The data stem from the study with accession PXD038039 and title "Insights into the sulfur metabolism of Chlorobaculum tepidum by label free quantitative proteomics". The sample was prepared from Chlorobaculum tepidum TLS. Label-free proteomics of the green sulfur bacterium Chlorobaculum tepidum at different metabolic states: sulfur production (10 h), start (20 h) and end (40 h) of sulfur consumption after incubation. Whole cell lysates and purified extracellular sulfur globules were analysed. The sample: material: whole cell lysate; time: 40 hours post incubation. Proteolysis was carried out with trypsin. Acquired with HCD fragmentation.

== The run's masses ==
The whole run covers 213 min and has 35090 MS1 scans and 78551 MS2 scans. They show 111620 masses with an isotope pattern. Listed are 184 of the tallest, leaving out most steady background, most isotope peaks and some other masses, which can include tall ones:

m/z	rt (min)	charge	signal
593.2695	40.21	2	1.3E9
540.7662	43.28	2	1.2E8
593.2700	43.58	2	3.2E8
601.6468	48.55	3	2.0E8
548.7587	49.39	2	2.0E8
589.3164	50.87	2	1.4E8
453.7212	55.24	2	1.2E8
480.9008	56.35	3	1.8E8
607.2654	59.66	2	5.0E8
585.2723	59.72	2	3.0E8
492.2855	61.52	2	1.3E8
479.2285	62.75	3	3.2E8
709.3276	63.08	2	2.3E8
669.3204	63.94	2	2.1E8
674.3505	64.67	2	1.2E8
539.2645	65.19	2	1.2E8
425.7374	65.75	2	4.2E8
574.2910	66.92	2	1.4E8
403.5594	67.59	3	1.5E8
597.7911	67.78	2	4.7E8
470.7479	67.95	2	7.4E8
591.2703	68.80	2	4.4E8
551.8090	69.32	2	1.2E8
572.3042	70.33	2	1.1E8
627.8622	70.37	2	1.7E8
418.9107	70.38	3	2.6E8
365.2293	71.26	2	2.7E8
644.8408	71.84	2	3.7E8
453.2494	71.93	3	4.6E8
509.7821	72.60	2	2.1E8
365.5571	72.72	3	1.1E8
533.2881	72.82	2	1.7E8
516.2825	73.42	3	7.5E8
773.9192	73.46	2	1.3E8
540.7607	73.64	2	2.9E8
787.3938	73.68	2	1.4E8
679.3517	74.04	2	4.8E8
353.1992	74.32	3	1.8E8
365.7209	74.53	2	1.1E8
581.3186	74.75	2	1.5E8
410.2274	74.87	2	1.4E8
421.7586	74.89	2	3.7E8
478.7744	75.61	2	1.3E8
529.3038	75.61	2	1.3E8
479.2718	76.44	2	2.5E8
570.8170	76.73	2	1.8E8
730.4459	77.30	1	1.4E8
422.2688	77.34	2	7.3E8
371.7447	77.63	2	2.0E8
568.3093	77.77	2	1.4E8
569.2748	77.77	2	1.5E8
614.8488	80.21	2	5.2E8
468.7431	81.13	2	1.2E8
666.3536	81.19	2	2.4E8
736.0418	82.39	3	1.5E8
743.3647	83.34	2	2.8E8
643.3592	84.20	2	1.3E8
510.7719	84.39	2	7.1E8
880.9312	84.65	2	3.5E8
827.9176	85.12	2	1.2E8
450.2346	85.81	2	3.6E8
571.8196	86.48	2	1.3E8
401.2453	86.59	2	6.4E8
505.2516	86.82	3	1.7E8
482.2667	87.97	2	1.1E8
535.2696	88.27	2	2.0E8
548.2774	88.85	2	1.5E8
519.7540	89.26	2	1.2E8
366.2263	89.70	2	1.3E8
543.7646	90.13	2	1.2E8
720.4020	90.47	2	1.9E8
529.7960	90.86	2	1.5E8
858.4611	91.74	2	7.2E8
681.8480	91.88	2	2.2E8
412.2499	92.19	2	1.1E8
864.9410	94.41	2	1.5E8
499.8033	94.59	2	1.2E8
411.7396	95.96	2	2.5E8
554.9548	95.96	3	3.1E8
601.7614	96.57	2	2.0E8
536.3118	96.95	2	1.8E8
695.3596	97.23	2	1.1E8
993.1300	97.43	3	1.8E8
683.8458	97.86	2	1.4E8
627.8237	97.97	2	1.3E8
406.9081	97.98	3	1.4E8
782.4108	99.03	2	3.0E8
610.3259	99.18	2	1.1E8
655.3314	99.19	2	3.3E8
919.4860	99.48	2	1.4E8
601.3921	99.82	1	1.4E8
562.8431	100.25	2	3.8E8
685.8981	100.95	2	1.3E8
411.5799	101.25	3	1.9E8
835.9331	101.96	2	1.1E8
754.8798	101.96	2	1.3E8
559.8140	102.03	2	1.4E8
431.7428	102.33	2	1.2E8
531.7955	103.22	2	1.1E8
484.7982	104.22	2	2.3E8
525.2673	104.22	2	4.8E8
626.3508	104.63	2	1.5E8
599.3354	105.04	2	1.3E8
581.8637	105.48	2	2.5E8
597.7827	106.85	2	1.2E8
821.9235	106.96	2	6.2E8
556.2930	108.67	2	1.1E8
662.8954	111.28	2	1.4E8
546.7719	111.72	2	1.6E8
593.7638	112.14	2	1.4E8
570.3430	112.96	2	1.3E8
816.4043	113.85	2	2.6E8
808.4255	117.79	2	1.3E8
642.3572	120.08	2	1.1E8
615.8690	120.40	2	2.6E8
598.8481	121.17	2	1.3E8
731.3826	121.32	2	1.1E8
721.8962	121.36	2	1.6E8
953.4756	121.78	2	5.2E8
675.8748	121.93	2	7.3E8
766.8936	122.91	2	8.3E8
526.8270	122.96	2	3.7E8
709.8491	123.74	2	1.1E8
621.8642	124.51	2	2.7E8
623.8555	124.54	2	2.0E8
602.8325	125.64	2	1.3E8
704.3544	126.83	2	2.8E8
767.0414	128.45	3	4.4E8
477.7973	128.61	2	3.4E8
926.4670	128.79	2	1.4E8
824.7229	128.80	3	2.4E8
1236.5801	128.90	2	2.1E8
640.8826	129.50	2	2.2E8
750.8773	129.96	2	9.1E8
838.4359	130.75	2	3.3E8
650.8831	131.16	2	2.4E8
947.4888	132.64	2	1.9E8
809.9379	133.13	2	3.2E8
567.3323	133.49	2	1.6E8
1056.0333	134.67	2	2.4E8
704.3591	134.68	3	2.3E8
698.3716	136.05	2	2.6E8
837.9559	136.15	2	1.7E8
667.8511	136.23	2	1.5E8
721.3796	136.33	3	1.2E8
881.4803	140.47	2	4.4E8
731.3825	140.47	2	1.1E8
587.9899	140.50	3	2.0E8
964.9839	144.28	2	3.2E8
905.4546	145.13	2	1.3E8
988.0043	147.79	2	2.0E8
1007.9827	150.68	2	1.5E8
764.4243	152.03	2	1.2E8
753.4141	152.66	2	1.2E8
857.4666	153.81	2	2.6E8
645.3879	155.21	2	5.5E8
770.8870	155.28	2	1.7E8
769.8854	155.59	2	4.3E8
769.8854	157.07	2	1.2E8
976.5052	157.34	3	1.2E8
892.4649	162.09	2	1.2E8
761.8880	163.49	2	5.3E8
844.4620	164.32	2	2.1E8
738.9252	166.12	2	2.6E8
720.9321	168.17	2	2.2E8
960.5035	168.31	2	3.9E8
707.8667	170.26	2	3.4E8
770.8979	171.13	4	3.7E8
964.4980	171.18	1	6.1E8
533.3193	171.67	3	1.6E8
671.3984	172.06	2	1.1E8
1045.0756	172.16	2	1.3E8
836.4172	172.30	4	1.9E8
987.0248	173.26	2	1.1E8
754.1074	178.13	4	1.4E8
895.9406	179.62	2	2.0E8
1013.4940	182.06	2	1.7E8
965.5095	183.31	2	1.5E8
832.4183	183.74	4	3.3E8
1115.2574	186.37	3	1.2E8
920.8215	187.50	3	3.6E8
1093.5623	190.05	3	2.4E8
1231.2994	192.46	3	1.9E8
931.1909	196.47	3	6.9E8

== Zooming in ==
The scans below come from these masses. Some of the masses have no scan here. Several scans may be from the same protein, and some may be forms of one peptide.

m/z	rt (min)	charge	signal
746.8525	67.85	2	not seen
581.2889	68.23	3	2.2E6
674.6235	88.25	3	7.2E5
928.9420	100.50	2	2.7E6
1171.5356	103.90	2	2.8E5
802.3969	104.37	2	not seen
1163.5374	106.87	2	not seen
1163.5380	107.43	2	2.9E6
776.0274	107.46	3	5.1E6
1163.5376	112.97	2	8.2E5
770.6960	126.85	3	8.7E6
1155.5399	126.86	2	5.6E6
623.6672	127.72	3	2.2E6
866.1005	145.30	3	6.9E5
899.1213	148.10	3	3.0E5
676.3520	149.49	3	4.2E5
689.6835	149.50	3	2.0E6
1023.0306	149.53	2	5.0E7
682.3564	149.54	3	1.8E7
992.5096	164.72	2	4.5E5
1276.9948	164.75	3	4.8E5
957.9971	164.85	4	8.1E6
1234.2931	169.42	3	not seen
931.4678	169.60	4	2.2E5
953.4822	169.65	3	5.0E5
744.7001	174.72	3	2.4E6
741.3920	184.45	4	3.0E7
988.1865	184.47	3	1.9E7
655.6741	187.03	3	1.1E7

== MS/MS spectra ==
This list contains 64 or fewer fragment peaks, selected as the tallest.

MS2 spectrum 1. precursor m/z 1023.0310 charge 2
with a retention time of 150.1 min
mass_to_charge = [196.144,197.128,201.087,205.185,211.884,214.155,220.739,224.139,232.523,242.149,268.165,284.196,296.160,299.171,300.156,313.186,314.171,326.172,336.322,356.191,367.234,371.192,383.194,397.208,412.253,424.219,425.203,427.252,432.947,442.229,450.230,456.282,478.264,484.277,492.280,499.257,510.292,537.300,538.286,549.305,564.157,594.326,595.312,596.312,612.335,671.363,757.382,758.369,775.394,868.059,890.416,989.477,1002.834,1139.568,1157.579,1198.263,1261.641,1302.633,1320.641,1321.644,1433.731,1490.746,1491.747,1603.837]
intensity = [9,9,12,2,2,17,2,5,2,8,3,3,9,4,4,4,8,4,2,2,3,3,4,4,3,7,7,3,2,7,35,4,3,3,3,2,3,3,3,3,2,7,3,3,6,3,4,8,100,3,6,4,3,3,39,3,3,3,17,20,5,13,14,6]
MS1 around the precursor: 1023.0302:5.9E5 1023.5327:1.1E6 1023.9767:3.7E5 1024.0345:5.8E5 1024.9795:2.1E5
Peak assignments: [(450.230, "y4"), (775.394, "y7 +PLD"), (890.416, "y8 +D"), (1157.579, "y11 +PAV"), (1320.641, "y12 +Y"), (1433.731, "y13 +I"), (1490.746, "y14 +G"), (1603.837, "y15 +L"), (242.149, "b2 +QI"), (313.186, "b3 +A"), (442.229, "b4 +E"), (612.335, "b6 +LG"), (757.382, "y7-H2O"), (758.369, "y7-NH3"), (1139.568, "y11-H2O"), (1302.633, "y12-H2O"), (224.139, "b2-H2O"), (296.160, "b3-NH3"), (424.219, "b4-H2O"), (425.203, "b4-NH3"), (537.300, "b5-H2O"), (538.286, "b5-NH3"), (594.326, "b6-H2O"), (595.312, "b6-NH3"), (214.155, "a2"), (201.087, "internal AE"), (268.165, "internal PAV"), (284.196, "internal LGI"), (300.156, "internal ELG"), (314.171, "internal IAE"), (326.172, "internal DPL"), (371.192, "internal AELG"), (383.194, "internal PAVD"), (427.252, "internal IAEL"), (1321.644, "y12 13C"), (1491.747, "y14 13C")]
Proposed sequence: QIAELGIYPAVDPLDSTSR [confident, 99%]
Protein: ATP synthase subunit beta 2 (atpD2, Q8KAC9)

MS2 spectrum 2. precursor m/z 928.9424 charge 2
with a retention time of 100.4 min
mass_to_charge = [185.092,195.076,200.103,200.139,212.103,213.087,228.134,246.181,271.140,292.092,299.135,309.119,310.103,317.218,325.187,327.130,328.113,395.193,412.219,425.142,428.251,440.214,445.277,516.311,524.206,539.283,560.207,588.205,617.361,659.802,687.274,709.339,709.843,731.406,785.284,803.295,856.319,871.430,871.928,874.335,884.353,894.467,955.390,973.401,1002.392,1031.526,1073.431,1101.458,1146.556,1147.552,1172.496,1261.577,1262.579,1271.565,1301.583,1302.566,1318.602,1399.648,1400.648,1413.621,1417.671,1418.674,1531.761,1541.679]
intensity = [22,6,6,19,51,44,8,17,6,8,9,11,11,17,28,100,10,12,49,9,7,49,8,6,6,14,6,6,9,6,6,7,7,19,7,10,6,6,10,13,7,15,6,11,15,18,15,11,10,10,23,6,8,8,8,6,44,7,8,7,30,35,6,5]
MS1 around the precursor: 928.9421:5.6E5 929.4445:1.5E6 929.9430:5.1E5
Peak assignments: [(246.181, "y2 +VK"), (317.218, "y3 +A"), (445.277, "y4 +Q"), (516.311, "y5 +A"), (617.361, "y6 +T"), (731.406, "y7 +N"), (894.467, "y8 +Y"), (1031.526, "y9 +H"), (1146.556, "y10 +D"), (1261.577, "y11 +D"), (1318.602, "y12 +G"), (659.802, "y12^2"), (1417.671, "y13 +V"), (709.339, "y13^2"), (871.430, "y16^2 +PNI"), (213.087, "b2 +DP"), (327.130, "b3 +N"), (440.214, "b4 +I"), (539.283, "b5 +V"), (428.251, "y4-NH3"), (1301.583, "y12-NH3"), (1399.648, "y13-H2O"), (1400.648, "y13-NH3"), (195.076, "b2-H2O"), (309.119, "b3-H2O"), (310.103, "b3-NH3"), (185.092, "a2"), (299.135, "a3"), (412.219, "a4"), (200.103, "internal AQ"), (200.139, "internal NI-CO"), (212.103, "internal PN"), (228.134, "internal NI"), (271.140, "internal AQA"), (325.187, "internal PNI"), (425.142, "internal GDDH"), (709.843, "y13^2 13C"), (871.928, "y16^2 13C"), (1147.552, "y10 13C"), (1262.579, "y11 13C"), (1418.674, "y13 13C")]
Proposed sequence: DPNIVGDDHYNTAQAVK [confident, 99%]
Protein: ATP synthase subunit beta 2 (atpD2, Q8KAC9)

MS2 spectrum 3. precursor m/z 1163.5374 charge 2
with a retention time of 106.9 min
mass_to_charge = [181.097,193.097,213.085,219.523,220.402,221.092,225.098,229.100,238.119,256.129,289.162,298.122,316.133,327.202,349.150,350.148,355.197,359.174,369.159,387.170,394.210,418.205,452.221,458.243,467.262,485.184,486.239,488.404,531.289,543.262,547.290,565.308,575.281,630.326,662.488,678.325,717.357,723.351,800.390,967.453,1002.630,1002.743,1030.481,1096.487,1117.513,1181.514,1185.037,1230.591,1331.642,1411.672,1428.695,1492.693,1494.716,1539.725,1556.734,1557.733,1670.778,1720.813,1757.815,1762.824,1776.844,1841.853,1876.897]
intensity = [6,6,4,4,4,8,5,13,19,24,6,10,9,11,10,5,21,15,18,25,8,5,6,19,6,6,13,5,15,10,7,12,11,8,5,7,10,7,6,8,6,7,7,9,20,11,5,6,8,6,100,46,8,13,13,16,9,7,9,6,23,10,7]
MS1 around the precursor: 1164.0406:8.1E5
Peak assignments: [(418.205, "y3 +QDR"), (531.289, "y4 +L"), (717.357, "y6 +GE"), (1181.514, "y10"), (1492.693, "y13 +PTL"), (229.100, "b2 +MP"), (316.133, "b3 +S"), (387.170, "b4 +A"), (486.239, "b5 +V"), (543.262, "b6 +G"), (800.390, "y7-CH4SO"), (1030.481, "y9-CH4SO"), (1117.513, "y10-CH4SO"), (1230.591, "y11-CH4SO"), (1331.642, "y12-CH4SO"), (1428.695, "y13-CH4SO"), (1776.844, "y16-CH4SO"), (298.122, "b3-H2O"), (369.159, "b4-H2O"), (359.174, "a4"), (458.243, "a5"), (238.119, "internal PSA-H2O"), (256.129, "internal PSA"), (349.150, "internal GYQ"), (355.197, "internal PSAV"), (575.281, "internal PSAVGY")]
Proposed sequence: MPSAVGYQPTLSTEM(+15.99)GELQDR [confident, 99%]
Protein: ATP synthase subunit beta 2 (atpD2, Q8KAC9)

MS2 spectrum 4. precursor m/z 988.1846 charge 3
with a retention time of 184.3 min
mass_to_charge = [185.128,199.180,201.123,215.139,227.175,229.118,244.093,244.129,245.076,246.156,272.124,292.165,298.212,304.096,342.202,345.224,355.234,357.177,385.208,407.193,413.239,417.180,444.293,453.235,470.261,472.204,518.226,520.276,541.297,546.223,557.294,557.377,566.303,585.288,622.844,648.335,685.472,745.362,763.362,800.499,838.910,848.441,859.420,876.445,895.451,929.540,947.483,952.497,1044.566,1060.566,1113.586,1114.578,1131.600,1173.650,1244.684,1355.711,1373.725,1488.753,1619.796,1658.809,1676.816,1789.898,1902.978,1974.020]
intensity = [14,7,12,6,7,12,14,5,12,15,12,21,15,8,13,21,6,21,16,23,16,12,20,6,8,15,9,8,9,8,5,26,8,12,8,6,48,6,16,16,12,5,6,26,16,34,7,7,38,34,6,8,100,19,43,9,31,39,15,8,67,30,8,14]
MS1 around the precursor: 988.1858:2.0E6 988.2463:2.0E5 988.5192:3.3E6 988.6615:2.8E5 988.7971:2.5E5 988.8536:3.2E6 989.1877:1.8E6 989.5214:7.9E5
Peak assignments: [(246.156, "y2 +AR"), (345.224, "y3 +V"), (444.293, "y4 +V"), (557.377, "y5 +L"), (685.472, "y6 +K"), (800.499, "y7 +D"), (929.540, "y8 +E"), (1044.566, "y9 +D"), (1131.600, "y10 +S"), (566.303, "y10^2"), (1244.684, "y11 +L"), (622.844, "y11^2"), (1373.725, "y12 +E"), (1488.753, "y13 +D"), (1619.796, "y14 +M"), (1676.816, "y15 +G"), (838.910, "y15^2"), (1789.898, "y16 +L"), (895.451, "y16^2"), (1902.978, "y17 +I"), (1974.020, "y18 +A"), (292.165, "b2 +YK"), (407.193, "b3 +D"), (520.276, "b4 +L"), (648.335, "b5 +Q"), (763.362, "b6 +D"), (876.445, "b7 +I"), (1060.566, "b9 +IA"), (1173.650, "b10 +I"), (1113.586, "y10-H2O"), (1114.578, "y10-NH3"), (557.294, "y10-H2O^2"), (1355.711, "y12-H2O"), (1658.809, "y15-H2O"), (859.420, "b7-NH3"), (185.128, "internal IA"), (199.180, "internal II-CO"), (201.123, "internal LS"), (227.175, "internal II"), (229.118, "internal DL"), (244.093, "internal QD"), (244.129, "internal KD"), (245.076, "internal DE"), (298.212, "internal IIA"), (304.096, "internal GMD"), (342.202, "internal DII"), (355.234, "internal AILG"), (357.177, "internal DLQ"), (413.239, "internal DIIA"), (417.180, "internal LGMD"), (470.261, "internal LQDI"), (472.204, "internal DLQD")]
Proposed sequence: YKDLQDIIAILGMDELSDEDKLVVAR [confident, 99%]
Protein: ATP synthase subunit beta 2 (atpD2, Q8KAC9)

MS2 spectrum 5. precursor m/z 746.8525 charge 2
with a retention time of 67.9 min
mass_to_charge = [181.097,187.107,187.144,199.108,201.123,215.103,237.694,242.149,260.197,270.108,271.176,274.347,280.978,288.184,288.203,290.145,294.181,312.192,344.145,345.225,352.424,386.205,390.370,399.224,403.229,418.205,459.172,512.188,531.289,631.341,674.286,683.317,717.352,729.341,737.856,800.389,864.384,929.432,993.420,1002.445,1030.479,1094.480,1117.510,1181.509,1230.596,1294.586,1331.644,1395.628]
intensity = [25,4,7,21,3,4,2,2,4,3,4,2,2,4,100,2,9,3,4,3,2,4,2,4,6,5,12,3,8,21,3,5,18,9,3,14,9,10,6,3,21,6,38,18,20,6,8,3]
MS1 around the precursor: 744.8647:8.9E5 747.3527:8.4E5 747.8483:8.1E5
Relative to scan 3, the neutral mass is about 833.37 Da lighter. Recurring here: that scan's y3, y4, y6 and y10.
Peak assignments: [(290.145, "y2 +DR"), (418.205, "y3 +Q"), (531.289, "y4 +L"), (717.352, "y6 +GE"), (864.384, "y7 +M(+15.99)"), (993.420, "y8 +E"), (1094.480, "y9 +T"), (1181.509, "y10 +S"), (1294.586, "y11 +L"), (1395.628, "y12 +T"), (199.108, "b2 +PT"), (312.192, "b3 +L"), (399.224, "b4 +S"), (800.389, "y7-CH4SO"), (929.432, "y8-CH4SO"), (1030.479, "y9-CH4SO"), (1117.510, "y10-CH4SO"), (1230.596, "y11-CH4SO"), (1331.644, "y12-CH4SO"), (181.097, "b2-H2O"), (294.181, "b3-H2O")]
Proposed sequence: PTLSTEM(+15.99)GELQDR [confident, 99%]
Protein: ATP synthase subunit beta 2 (atpD2, Q8KAC9)

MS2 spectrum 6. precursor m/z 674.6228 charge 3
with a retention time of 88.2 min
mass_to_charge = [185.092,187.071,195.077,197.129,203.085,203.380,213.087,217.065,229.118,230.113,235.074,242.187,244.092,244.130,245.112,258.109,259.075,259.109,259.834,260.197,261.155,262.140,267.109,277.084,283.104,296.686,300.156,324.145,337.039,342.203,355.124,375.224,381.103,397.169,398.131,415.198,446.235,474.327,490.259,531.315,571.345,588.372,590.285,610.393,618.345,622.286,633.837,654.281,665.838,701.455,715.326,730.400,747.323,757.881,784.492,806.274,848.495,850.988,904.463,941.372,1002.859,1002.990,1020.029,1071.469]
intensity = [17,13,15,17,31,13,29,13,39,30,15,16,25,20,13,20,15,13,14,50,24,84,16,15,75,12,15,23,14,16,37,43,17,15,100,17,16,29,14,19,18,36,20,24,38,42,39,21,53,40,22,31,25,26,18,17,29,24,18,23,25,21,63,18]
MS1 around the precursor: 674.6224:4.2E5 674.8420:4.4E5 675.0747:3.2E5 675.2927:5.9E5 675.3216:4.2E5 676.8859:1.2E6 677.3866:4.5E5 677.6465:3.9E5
Peak assignments: [(262.140, "y2 +DK"), (375.224, "y3 +I"), (531.315, "y5 +GV"), (618.345, "y6 +S"), (654.281, "y11^2"), (747.323, "y12^2 +W"), (187.071, "b2 +EG"), (244.130, "y2-H2O"), (245.112, "y2-NH3"), (622.286, "y11-CH4SO^2"), (715.326, "y12-CH4SO^2"), (283.104, "b3-H2O"), (398.131, "b4-H2O"), (415.198, "internal DLW")]
Proposed sequence: EGNDLWHEM(+15.99)M(+15.99)ESGVIDK [fairly confident, 90%]
Protein: ATP synthase subunit beta 2 (atpD2, Q8KAC9)

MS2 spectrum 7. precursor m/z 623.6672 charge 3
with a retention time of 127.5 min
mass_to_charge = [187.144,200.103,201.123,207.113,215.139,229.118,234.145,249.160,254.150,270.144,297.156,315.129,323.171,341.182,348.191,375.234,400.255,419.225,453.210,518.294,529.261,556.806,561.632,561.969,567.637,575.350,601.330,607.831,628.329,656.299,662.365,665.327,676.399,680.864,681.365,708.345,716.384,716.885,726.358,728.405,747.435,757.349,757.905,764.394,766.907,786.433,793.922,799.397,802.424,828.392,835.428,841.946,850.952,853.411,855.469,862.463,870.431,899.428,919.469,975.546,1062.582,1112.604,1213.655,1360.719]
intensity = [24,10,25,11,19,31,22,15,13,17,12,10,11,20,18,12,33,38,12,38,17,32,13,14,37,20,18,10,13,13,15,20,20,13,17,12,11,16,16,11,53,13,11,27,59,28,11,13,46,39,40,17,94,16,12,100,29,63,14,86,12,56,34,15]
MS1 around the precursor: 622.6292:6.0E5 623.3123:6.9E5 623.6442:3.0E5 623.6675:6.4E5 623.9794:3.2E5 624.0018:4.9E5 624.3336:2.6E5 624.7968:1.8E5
Peak assignments: [(375.234, "y3 +LSR"), (575.350, "y5 +TV"), (676.399, "y6 +T"), (747.435, "y7 +A"), (862.463, "y8 +D"), (975.546, "y9 +L"), (1112.604, "y10 +H"), (556.806, "y10^2"), (1213.655, "y11 +T"), (1360.719, "y12 +F"), (680.864, "y12^2"), (716.384, "y13^2 +A"), (766.907, "y14^2 +T"), (802.424, "y15^2 +A"), (850.952, "y16^2 +P"), (567.637, "y16^3"), (757.905, "y14-H2O^2"), (841.946, "y16-H2O^2"), (201.123, "internal TV"), (229.118, "internal LD"), (270.144, "internal PAT"), (341.182, "internal APAT"), (681.365, "y12^2 13C"), (716.885, "y13^2 13C")]
Proposed sequence: PAPATAFTHLDATTVLSR [confident, 99%]
Protein: ATP synthase subunit beta 2 (atpD2, Q8KAC9)

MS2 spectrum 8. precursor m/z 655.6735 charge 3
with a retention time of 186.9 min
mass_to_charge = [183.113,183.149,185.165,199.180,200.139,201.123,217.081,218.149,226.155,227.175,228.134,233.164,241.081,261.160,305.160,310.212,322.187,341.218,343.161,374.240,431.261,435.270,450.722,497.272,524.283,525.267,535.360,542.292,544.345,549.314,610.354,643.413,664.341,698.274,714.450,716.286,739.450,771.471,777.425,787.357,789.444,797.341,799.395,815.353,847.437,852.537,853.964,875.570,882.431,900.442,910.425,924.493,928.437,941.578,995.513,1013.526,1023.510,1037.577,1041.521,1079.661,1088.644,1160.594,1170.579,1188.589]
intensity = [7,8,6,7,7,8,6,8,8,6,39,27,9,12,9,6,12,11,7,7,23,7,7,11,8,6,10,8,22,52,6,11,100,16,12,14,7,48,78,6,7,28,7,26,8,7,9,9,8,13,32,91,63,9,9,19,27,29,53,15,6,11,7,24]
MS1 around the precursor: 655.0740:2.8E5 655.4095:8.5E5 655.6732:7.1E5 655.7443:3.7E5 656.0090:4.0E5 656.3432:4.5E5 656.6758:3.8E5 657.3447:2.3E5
Peak assignments: [(322.187, "y2 +FR"), (435.270, "y3 +I"), (549.314, "y4 +N"), (664.341, "y5 +D"), (777.425, "y6 +I"), (924.493, "y7 +F"), (1037.577, "y8 +L"), (789.444, "y13^2"), (853.964, "y14^2 +E"), (716.286, "b6"), (815.353, "b7 +V"), (928.437, "b8 +L"), (1041.521, "b9 +L"), (1188.589, "b10 +F"), (305.160, "y2-NH3"), (241.081, "b2-H2O"), (698.274, "b6-H2O"), (797.341, "b7-H2O"), (910.425, "b8-H2O"), (1023.510, "b9-H2O"), (1170.579, "b10-H2O"), (787.357, "a7"), (900.442, "a8"), (1013.526, "a9"), (1160.594, "a10"), (199.180, "internal LL-CO"), (227.175, "internal LL"), (233.164, "internal LF-CO"), (261.160, "internal LF"), (343.161, "internal IDN")]
Proposed sequence: EEEGRDVLLFIDNIFR [confident, 99%]
Protein: ATP synthase subunit beta 2 (atpD2, Q8KAC9)
Further peaks fit a co-eluting peptide: LNLPKPLVFGLGAVLGGVAK, 3+, precursor 655.07. Ions: y2 218.149, b2 228.134, b3 341.218, y4 374.240, y5 431.261, y6 544.345, y7 643.413, y8 714.450, y9 771.471, b8 875.570, y11 941.578, b10 1079.661, y12 1088.644

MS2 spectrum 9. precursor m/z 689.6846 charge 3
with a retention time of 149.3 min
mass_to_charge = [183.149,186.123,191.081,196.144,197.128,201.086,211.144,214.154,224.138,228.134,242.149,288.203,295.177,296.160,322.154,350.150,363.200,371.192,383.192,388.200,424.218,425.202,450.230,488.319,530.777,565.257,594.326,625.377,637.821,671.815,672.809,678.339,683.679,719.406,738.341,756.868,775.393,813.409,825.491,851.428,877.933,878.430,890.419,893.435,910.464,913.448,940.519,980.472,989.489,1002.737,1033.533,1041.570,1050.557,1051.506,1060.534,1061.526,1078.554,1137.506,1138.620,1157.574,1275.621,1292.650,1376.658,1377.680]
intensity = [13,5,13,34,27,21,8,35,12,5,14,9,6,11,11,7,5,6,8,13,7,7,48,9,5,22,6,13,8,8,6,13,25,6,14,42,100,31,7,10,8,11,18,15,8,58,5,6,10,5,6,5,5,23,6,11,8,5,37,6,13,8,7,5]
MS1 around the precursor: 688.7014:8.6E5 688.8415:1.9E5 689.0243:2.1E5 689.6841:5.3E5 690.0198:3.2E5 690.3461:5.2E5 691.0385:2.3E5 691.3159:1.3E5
Peak assignments: none made
Proposed sequence: none found

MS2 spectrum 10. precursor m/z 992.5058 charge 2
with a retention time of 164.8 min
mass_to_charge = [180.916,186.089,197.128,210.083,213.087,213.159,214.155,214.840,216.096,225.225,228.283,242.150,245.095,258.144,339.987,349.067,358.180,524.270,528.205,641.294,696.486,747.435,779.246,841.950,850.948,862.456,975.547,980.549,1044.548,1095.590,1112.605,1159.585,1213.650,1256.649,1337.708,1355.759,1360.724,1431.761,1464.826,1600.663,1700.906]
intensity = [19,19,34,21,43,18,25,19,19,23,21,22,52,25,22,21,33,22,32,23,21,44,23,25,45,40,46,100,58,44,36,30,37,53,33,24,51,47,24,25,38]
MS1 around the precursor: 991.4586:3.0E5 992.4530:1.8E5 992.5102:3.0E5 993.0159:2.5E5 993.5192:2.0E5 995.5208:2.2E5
Compared with scan 7, this peptide measures about 115.02 Da heavier. The peaks in common include scan 7's y7, y8, y9, y10, y11, y12 and y16^2.
Peak assignments: [(747.435, "y7"), (862.456, "y8 +D"), (975.547, "y9 +L"), (1112.605, "y10 +H"), (1213.650, "y11 +T"), (1360.724, "y12 +F"), (1431.761, "y13 +A"), (1700.906, "y16 +PAT"), (850.948, "y16^2"), (213.087, "b2 +DP"), (1095.590, "y10-NH3"), (841.950, "y16-H2O^2")]
Proposed sequence: DPAPATAFTHLDATTVLSR [confident, 99%]
Protein: ATP synthase subunit beta 2 (atpD2, Q8KAC9)

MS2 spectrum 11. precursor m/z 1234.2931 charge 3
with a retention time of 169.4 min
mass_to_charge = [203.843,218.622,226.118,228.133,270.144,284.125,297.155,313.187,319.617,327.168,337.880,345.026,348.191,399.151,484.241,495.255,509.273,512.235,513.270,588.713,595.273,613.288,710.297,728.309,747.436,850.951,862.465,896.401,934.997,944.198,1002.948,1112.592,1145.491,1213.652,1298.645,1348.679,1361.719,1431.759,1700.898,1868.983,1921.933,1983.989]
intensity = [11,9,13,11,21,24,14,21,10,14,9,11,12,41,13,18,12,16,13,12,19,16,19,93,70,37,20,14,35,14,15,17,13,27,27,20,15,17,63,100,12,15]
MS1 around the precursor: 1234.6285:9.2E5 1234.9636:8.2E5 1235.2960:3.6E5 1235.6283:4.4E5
Against scan 10, this peptide measures about 1716.86 Da heavier. Shared peaks include that scan's y7, y8, y11, y13, y16 and y16^2.
Peak assignments: [(747.436, "y7"), (862.465, "y8 +D"), (1213.652, "y11 +THL"), (1431.759, "y13 +AF"), (1700.898, "y16 +PAT"), (850.951, "y16^2"), (1868.983, "y18 +PA"), (934.997, "y18^2"), (1298.645, "y25^2"), (226.118, "b3-H2O"), (327.168, "b4-H2O"), (513.270, "b6-H2O"), (228.133, "internal VQ"), (270.144, "internal PAT"), (284.125, "internal PAD"), (313.187, "internal QAI"), (348.191, "internal AIY"), (399.151, "internal PADD"), (509.273, "internal PAPATA"), (512.235, "internal PADDL")]
Proposed sequence: GSVTSVQAIYVPADDLTDPAPATAFTHLDATTVLSR [fairly confident, 90%]
Protein: ATP synthase subunit beta 2 (atpD2, Q8KAC9)

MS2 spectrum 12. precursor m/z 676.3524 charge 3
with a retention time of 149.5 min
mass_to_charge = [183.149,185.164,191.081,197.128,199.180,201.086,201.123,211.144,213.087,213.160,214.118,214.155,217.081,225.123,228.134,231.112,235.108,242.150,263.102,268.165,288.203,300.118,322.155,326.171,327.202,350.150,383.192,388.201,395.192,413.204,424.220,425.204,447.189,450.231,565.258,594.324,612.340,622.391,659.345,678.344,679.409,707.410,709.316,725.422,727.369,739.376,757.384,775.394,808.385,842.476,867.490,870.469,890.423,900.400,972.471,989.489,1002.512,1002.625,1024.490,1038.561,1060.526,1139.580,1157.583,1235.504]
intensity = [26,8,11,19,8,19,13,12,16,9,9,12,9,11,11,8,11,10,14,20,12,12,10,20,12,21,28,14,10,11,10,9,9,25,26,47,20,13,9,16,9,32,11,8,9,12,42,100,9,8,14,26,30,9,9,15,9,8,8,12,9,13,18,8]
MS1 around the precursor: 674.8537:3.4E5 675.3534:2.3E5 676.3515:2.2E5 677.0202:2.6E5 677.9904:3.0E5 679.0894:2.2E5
Peak assignments: none made
Proposed sequence: unidentified

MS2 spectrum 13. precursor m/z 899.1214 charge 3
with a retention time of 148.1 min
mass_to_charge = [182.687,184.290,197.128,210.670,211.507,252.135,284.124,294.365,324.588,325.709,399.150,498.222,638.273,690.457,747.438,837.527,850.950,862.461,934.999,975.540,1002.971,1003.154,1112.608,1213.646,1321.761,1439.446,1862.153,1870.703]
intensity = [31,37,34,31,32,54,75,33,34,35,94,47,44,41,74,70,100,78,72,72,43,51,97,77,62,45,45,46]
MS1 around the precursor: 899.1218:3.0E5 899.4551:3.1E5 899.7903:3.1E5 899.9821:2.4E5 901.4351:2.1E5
Relative to scan 10, the neutral mass is about 711.35 Da heavier. Shared peaks include scan 10's y7, y8, y9, y10, y11 and y16^2.
Peak assignments: [(747.438, "y7"), (862.461, "y8 +D"), (975.540, "y9 +L"), (1112.608, "y10 +H"), (1213.646, "y11 +T"), (850.950, "y16^2"), (934.999, "y18^2 +PA"), (197.128, "b2 +VP"), (498.222, "b5 +ADD"), (284.124, "internal PAD"), (399.150, "internal PADD")]
Proposed sequence: VPADDLTDPAPATAFTHLDATTVLSR [fairly confident, 90%]
Protein: ATP synthase subunit beta 2 (atpD2, Q8KAC9)

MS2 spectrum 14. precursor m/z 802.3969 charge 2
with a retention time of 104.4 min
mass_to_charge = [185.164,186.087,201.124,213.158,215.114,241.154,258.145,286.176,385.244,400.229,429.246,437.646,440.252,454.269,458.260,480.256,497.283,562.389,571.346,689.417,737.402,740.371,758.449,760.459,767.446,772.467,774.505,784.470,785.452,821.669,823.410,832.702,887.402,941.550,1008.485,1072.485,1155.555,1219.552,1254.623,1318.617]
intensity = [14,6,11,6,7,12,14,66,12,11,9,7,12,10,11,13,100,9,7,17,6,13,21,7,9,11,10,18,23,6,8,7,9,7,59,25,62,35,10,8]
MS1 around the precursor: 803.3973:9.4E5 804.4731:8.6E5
Peak assignments: [(400.229, "y4"), (497.283, "y5 +P"), (740.371, "y7 +NE"), (887.402, "y8 +M(+15.99)"), (1072.485, "y10 +GQ"), (1219.552, "y11 +F"), (1318.617, "y12 +V"), (286.176, "b3 +TAL"), (385.244, "b4 +V"), (480.256, "y5-NH3"), (823.410, "y8-CH4SO"), (1008.485, "y10-CH4SO"), (1155.555, "y11-CH4SO"), (1254.623, "y12-CH4SO"), (185.164, "internal LV-CO"), (186.087, "internal GQ"), (213.158, "internal LV")]
Proposed sequence: TALVFGQM(+15.99)NEPPGAR [confident, 99%]
Protein: ATP synthase subunit beta 2 (atpD2, Q8KAC9)

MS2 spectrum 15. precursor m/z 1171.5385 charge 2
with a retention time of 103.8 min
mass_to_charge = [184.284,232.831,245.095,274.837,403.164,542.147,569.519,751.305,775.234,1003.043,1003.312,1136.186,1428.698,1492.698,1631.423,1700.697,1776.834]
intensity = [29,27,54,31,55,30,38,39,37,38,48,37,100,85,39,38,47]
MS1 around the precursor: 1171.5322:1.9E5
Against scan 3, this peptide measures about 16.00 Da heavier. Recurring here: scan 3's y13. Shifted by that mass: that scan's b2 to 245.095, b4 to 403.164.
Peak assignments: [(1492.698, "y13"), (245.095, "b2 +M(+15.99)P"), (403.164, "b4 +SA"), (1428.698, "y13-CH4SO"), (1776.834, "y16-CH4SO")]
Proposed sequence: M(+15.99)PSAVGYQPTLSTEM(+15.99)GELQDR [tentative, 60%] or something unlisted [tentative, 40%]
Protein: ATP synthase subunit beta 2 (atpD2, Q8KAC9), if the peptide is right

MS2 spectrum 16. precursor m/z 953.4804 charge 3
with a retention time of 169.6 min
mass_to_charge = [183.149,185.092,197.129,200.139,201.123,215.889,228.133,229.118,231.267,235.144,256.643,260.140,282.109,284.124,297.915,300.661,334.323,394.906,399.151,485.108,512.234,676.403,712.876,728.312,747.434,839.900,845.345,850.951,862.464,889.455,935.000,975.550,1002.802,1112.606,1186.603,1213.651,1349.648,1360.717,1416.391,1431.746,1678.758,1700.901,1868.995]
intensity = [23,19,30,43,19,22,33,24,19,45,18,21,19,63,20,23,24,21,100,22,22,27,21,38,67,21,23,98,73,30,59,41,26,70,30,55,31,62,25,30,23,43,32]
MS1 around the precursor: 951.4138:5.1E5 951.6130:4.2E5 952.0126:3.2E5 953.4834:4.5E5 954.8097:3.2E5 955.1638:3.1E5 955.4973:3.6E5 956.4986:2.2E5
Against scan 13, the neutral mass is about 163.08 Da heavier. Shared peaks include scan 13's y7, y8, y9, y10, y11, y16^2 and y18^2.
Peak assignments: [(676.403, "y6"), (747.434, "y7 +A"), (862.464, "y8 +D"), (975.550, "y9 +L"), (1112.606, "y10 +H"), (1213.651, "y11 +T"), (1360.717, "y12 +F"), (1431.746, "y13 +A"), (1700.901, "y16 +PAT"), (850.951, "y16^2"), (1868.995, "y18 +PA"), (935.000, "y18^2"), (235.144, "a2"), (197.129, "internal VP"), (201.123, "internal TV"), (229.118, "internal DL"), (284.124, "internal PAD"), (399.151, "internal PADD"), (512.234, "internal PADDL")]
Proposed sequence: YVPADDLTDPAPATAFTHLDATTVLSR [fairly confident, 90%]
Protein: ATP synthase subunit beta 2 (atpD2, Q8KAC9)

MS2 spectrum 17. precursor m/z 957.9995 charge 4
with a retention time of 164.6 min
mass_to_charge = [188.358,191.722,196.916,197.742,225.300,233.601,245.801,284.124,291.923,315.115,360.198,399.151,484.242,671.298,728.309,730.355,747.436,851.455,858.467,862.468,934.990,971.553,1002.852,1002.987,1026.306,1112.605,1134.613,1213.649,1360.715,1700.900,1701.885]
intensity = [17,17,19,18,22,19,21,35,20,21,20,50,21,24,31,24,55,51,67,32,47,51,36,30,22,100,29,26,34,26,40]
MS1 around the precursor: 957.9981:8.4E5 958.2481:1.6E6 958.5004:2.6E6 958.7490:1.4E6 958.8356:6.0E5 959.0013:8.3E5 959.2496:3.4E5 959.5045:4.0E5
Compared with scan 11, this peptide measures about 128.11 Da heavier. Shared peaks include scan 11's y7, y8, y11, y16 and y18^2.
Peak assignments: [(747.436, "y7"), (862.468, "y8 +D"), (1112.605, "y10 +HL"), (1213.649, "y11 +T"), (1360.715, "y12 +F"), (1700.900, "y16"), (934.990, "y18^2 +PA"), (858.467, "b9"), (971.553, "b10 +I"), (1134.613, "b11 +Y"), (284.124, "internal PAD"), (399.151, "internal PADD")]
Proposed sequence: KGSVTSVQAIYVPADDLTDPAPATAFTHLDATTVLSR [fairly confident, 90%]
Protein: ATP synthase subunit beta 2 (atpD2, Q8KAC9)

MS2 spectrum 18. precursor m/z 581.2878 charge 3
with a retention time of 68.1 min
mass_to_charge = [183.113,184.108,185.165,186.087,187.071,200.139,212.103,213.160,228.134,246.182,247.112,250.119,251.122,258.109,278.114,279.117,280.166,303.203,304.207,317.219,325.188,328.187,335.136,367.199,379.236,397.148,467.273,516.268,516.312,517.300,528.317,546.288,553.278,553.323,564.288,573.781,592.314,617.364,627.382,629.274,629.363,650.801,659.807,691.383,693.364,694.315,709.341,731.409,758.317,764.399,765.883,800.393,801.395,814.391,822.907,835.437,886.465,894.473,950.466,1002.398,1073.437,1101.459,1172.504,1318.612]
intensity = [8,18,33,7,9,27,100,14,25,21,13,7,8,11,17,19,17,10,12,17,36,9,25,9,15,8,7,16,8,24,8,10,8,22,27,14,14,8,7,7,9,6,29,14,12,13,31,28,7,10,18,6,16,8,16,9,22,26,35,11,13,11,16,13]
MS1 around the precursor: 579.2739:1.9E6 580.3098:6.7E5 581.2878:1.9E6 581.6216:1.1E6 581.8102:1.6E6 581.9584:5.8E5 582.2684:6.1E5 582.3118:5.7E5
Compared with scan 2, the neutral mass is about 115.03 Da lighter. Recurring here: that scan's y3, y5, y6, y7, y8, y12, y12^2 and y13^2. Shifted by that mass: that scan's b3 to 212.103 (b2 here), b4 to 325.188 (b3 here).
Peak assignments: [(246.182, "y2 +VK"), (317.219, "y3 +A"), (516.312, "y5 +AQ"), (617.364, "y6 +T"), (731.409, "y7 +N"), (894.473, "y8 +Y"), (516.268, "y9^2 +H"), (573.781, "y10^2 +D"), (1318.612, "y12 +GD"), (659.807, "y12^2"), (709.341, "y13^2 +V"), (765.883, "y14^2 +I"), (822.907, "y15^2 +N"), (212.103, "b2 +PN"), (325.188, "b3 +I"), (650.801, "y12-H2O^2"), (814.391, "y15-NH3^2"), (184.108, "a2"), (185.165, "internal IV-CO"), (200.139, "internal NI-CO"), (213.160, "internal IV"), (228.134, "internal NI"), (250.119, "internal YN-CO"), (278.114, "internal YN")]
Proposed sequence: PNIVGDDHYNTAQAVK [confident, 99%]
Protein: ATP synthase subunit beta 2 (atpD2, Q8KAC9)

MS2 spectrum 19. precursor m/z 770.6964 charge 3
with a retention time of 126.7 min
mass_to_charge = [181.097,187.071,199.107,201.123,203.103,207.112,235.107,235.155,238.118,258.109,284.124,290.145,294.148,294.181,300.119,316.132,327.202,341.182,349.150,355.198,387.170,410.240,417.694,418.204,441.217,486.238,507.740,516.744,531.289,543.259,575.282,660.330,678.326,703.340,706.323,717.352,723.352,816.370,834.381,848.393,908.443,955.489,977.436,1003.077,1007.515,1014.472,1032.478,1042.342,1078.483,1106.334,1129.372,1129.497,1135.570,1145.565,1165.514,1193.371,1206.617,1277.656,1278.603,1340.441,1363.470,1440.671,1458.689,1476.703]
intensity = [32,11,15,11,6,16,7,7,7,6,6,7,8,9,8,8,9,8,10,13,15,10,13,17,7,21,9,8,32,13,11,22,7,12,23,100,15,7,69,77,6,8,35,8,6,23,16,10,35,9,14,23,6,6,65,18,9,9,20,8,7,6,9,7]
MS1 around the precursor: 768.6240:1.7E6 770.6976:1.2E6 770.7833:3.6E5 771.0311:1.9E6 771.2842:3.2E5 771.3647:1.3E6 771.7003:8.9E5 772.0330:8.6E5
Relative to scan 3, the neutral mass is about 15.99 Da lighter. Shared peaks include scan 3's b3, b4, b5, b6, y3, y4 and y6. Moved by the same mass: that scan's y10 to 1165.514, y13 to 1476.703.
Peak assignments: [(290.145, "y2 +DR"), (418.204, "y3 +Q"), (531.289, "y4 +L"), (660.330, "y5 +E"), (717.352, "y6 +G"), (848.393, "y7 +M"), (977.436, "y8 +E"), (1078.483, "y9 +T"), (1165.514, "y10 +S"), (1278.603, "y11 +L"), (1476.703, "y13 +PT"), (316.132, "b3 +MPS"), (387.170, "b4 +A"), (486.238, "b5 +V"), (543.259, "b6 +G"), (706.323, "b7 +Y"), (834.381, "b8 +Q"), (1032.478, "b10 +PT"), (1145.565, "b11 +L"), (1458.689, "y13-H2O"), (816.370, "b8-H2O"), (1014.472, "b10-H2O"), (678.326, "a7"), (181.097, "internal PT-H2O"), (187.071, "internal GE"), (199.107, "internal PT"), (201.123, "internal LS"), (349.150, "internal GYQ"), (355.198, "internal PSAV"), (575.282, "internal PSAVGY")]
Proposed sequence: MPSAVGYQPTLSTEMGELQDR [fairly confident, 95%]
Protein: ATP synthase subunit beta 2 (atpD2, Q8KAC9)

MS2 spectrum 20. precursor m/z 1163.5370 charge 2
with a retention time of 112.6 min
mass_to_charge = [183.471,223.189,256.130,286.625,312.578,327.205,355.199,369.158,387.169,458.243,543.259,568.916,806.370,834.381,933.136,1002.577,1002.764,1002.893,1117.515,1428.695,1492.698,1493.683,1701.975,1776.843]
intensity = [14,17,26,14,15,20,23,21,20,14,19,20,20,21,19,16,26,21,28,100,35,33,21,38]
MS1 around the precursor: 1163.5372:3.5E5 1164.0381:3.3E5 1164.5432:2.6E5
Same precursor as scan 3, but 6 min later. Recurring here: that scan's b4, b6 and y13.
Peak assignments: [(1492.698, "y13"), (387.169, "b4"), (543.259, "b6 +VG"), (834.381, "b8 +YQ"), (1117.515, "y10-CH4SO"), (1428.695, "y13-CH4SO"), (1776.843, "y16-CH4SO"), (369.158, "b4-H2O")]
Proposed sequence: MPSAVGYQPTLSTEM(+15.99)GELQDR [tentative, 60%] or something unlisted [tentative, 40%]
Protein: ATP synthase subunit beta 2 (atpD2, Q8KAC9), if the peptide is right

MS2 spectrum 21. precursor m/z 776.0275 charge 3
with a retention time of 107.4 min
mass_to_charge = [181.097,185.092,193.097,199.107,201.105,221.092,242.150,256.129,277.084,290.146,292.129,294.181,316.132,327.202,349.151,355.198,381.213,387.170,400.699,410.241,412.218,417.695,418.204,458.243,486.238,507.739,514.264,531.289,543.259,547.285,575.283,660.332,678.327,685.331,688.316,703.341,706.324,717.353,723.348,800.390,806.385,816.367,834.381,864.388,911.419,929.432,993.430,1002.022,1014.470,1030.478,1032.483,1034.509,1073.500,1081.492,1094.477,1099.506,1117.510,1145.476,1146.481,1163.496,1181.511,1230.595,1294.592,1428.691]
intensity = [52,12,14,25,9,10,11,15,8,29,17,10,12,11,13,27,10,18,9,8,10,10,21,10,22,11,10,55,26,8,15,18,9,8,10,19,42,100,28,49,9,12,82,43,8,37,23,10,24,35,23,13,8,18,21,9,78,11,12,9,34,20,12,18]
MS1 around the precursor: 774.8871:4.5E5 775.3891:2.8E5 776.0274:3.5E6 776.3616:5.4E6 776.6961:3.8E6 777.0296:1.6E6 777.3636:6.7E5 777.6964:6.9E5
The same neutral mass as scan 3, at another charge. Recurring here: scan 3's b3, b4, b5, b6, y3, y4, y6 and y10.
Peak assignments: [(290.146, "y2 +DR"), (418.204, "y3 +Q"), (531.289, "y4 +L"), (660.332, "y5 +E"), (717.353, "y6 +G"), (864.388, "y7 +M(+15.99)"), (993.430, "y8 +E"), (1094.477, "y9 +T"), (1181.511, "y10 +S"), (1294.592, "y11 +L"), (316.132, "b3 +MPS"), (387.170, "b4 +A"), (486.238, "b5 +V"), (543.259, "b6 +G"), (706.324, "b7 +Y"), (834.381, "b8 +Q"), (1032.483, "b10 +PT"), (514.264, "y4-NH3"), (800.390, "y7-CH4SO"), (929.432, "y8-CH4SO"), (1030.478, "y9-CH4SO"), (1117.510, "y10-CH4SO"), (1163.496, "y10-H2O"), (1230.595, "y11-CH4SO"), (1428.691, "y13-CH4SO"), (688.316, "b7-H2O"), (816.367, "b8-H2O"), (1014.470, "b10-H2O"), (201.105, "a2"), (458.243, "a5"), (678.327, "a7"), (806.385, "a8"), (181.097, "internal PT-H2O"), (185.092, "internal PS"), (193.097, "internal GY-CO"), (199.107, "internal PT"), (221.092, "internal GY"), (242.150, "internal LQ"), (256.129, "internal PSA"), (277.084, "internal EM(+15.99)"), (292.129, "internal YQ"), (349.151, "internal GYQ"), (355.198, "internal PSAV"), (412.218, "internal PSAVG"), (575.283, "internal PSAVGY")]
Proposed sequence: MPSAVGYQPTLSTEM(+15.99)GELQDR [confident, 98%]
Protein: ATP synthase subunit beta 2 (atpD2, Q8KAC9)

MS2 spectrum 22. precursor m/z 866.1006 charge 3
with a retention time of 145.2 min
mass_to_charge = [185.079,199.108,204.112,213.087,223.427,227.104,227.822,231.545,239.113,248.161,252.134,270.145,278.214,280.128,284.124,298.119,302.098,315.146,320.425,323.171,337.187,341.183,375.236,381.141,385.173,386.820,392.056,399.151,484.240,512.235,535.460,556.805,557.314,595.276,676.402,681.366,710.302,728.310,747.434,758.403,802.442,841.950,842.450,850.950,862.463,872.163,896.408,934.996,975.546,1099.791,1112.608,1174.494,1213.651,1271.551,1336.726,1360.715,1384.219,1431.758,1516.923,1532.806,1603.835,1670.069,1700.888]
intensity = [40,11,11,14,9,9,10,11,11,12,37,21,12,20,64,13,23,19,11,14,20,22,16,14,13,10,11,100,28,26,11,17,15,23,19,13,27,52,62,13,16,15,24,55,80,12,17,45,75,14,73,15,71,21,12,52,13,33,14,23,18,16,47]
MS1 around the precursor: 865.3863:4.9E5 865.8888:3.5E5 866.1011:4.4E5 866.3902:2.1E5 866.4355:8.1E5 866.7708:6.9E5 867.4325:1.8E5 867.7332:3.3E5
Against scan 13, the neutral mass is about 99.06 Da lighter. Shared peaks include scan 13's y7, y8, y9, y10, y11, y16^2 and y18^2. Moved by the same mass: scan 13's b5 to 399.151 (b4 here).
Peak assignments: [(375.236, "y3 +LSR"), (676.402, "y6 +TTV"), (747.434, "y7 +A"), (862.463, "y8 +D"), (975.546, "y9 +L"), (1112.608, "y10 +H"), (556.805, "y10^2"), (1213.651, "y11 +T"), (1360.715, "y12 +F"), (1431.758, "y13 +A"), (1532.806, "y14 +T"), (1603.835, "y15 +A"), (1700.888, "y16 +P"), (850.950, "y16^2"), (934.996, "y18^2 +PA"), (284.124, "b3 +PAD"), (399.151, "b4 +D"), (512.235, "b5 +L"), (728.310, "b7 +TD"), (841.950, "y16-H2O^2"), (381.141, "b4-H2O"), (595.276, "b6-H2O"), (710.302, "b7-H2O"), (484.240, "a5"), (213.087, "internal DP"), (239.113, "internal TH"), (252.134, "internal PAT-H2O"), (270.145, "internal PAT"), (302.098, "internal ADD"), (337.187, "internal PAPA"), (341.183, "internal APAT"), (385.173, "internal TDPA"), (842.450, "y16-H2O^2 13C")]
Proposed sequence: PADDLTDPAPATAFTHLDATTVLSR [confident, 99%]
Protein: ATP synthase subunit beta 2 (atpD2, Q8KAC9)

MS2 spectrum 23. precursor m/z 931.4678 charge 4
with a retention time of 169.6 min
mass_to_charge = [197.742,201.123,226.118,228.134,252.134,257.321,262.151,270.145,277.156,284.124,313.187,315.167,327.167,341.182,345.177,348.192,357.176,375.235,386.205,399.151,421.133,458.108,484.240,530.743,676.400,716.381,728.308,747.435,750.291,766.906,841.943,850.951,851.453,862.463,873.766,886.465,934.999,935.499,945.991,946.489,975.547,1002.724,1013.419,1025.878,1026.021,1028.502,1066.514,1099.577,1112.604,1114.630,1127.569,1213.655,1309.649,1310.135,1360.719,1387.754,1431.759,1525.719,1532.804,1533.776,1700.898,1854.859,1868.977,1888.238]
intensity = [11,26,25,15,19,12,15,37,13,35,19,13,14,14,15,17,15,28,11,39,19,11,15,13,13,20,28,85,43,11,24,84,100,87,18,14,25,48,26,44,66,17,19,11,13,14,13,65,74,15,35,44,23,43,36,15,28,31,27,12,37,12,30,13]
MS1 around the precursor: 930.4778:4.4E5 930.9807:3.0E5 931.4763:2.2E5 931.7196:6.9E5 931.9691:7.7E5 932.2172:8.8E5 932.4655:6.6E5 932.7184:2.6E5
Peak assignments: [(262.151, "y2 +SR"), (375.235, "y3 +L"), (676.400, "y6 +TTV"), (747.435, "y7 +A"), (862.463, "y8 +D"), (975.547, "y9 +L"), (1112.604, "y10 +H"), (1213.655, "y11 +T"), (1360.719, "y12 +F"), (1431.759, "y13 +A"), (716.381, "y13^2"), (1532.804, "y14 +T"), (766.906, "y14^2"), (1700.898, "y16 +PA"), (850.951, "y16^2"), (886.465, "y17^2 +A"), (1868.977, "y18 +P"), (934.999, "y18^2"), (1099.577, "y21^2 +LTD"), (1309.649, "y25^2"), (345.177, "b4"), (1525.719, "b15"), (1854.859, "b18 +LTD"), (841.943, "y16-H2O^2"), (226.118, "b3-H2O"), (327.167, "b4-H2O"), (201.123, "internal VT"), (228.134, "internal VQ"), (252.134, "internal PAT-H2O"), (270.145, "internal PAT"), (277.156, "internal IY"), (284.124, "internal DPA"), (313.187, "internal QAI"), (315.167, "internal SVQ"), (341.182, "internal APAT"), (348.192, "internal AIY"), (386.205, "internal SVQA"), (421.133, "internal PAD(+21.98)D"), (851.453, "y16^2 13C"), (935.499, "y18^2 13C")]
Proposed sequence: GSVTSVQAIYVPADDLTDPAPATAFTHLDATTVLSR with a sodium ion in place of a proton (+21.982 Da) (unlocalised) [tentative, 40%] or something unlisted [tentative, 60%]
Protein: ATP synthase subunit beta 2 (atpD2, Q8KAC9), if the peptide is right

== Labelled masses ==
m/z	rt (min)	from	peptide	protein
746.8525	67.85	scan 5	PTLSTEM(+15.99)GELQDR	atpD2
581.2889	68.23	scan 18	PNIVGDDHYNTAQAVK	atpD2
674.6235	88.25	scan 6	EGNDLWHEM(+15.99)M(+15.99)ESGVIDK	atpD2
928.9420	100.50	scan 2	DPNIVGDDHYNTAQAVK	atpD2
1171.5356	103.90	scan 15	M(+15.99)PSAVGYQPTLSTEM(+15.99)GELQDR (uncertain)	atpD2, if the peptide is right
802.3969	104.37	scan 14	TALVFGQM(+15.99)NEPPGAR	atpD2
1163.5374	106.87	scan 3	MPSAVGYQPTLSTEM(+15.99)GELQDR	atpD2
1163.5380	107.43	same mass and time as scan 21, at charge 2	MPSAVGYQPTLSTEM(+15.99)GELQDR	atpD2
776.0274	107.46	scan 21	MPSAVGYQPTLSTEM(+15.99)GELQDR	atpD2
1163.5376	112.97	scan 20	MPSAVGYQPTLSTEM(+15.99)GELQDR (uncertain)	atpD2, if the peptide is right
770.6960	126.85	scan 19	MPSAVGYQPTLSTEMGELQDR	atpD2
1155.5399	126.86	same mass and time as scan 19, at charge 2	MPSAVGYQPTLSTEMGELQDR	atpD2
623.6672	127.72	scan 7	PAPATAFTHLDATTVLSR	atpD2
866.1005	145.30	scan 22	PADDLTDPAPATAFTHLDATTVLSR	atpD2
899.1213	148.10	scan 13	VPADDLTDPAPATAFTHLDATTVLSR	atpD2
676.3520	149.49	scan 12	no label	-
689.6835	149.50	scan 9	no label	-
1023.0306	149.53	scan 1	QIAELGIYPAVDPLDSTSR	atpD2
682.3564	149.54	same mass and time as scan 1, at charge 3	QIAELGIYPAVDPLDSTSR	atpD2
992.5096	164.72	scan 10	DPAPATAFTHLDATTVLSR	atpD2
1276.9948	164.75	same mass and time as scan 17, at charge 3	KGSVTSVQAIYVPADDLTDPAPATAFTHLDATTVLSR	atpD2
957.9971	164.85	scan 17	KGSVTSVQAIYVPADDLTDPAPATAFTHLDATTVLSR	atpD2
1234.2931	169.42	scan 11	GSVTSVQAIYVPADDLTDPAPATAFTHLDATTVLSR	atpD2
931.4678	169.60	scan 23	GSVTSVQAIYVPADDLTDPAPATAFTHLDATTVLSR plus a sodium ion in place of a proton (+21.982 Da), site not determined (only a guess)	atpD2, if the peptide is right
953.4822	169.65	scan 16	YVPADDLTDPAPATAFTHLDATTVLSR	atpD2
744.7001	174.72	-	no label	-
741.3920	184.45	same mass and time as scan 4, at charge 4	YKDLQDIIAILGMDELSDEDKLVVAR	atpD2
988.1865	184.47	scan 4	YKDLQDIIAILGMDELSDEDKLVVAR	atpD2
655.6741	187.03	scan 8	EEEGRDVLLFIDNIFR	atpD2

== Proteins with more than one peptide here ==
- Scans 1, 2, 3, 4, 5, 6, 7, 8, 10, 11, 13, 14, 16, 17, 18, 19, 21 and 22: 16 peptides of ATP synthase subunit beta 2 (atpD2, Q8KAC9). These scans cover residues 187-218, 234-249, 264-284, 290-345, 348-364 and 370-395 of its 462 residues. Scans 15, 20 and 23 may belong here too.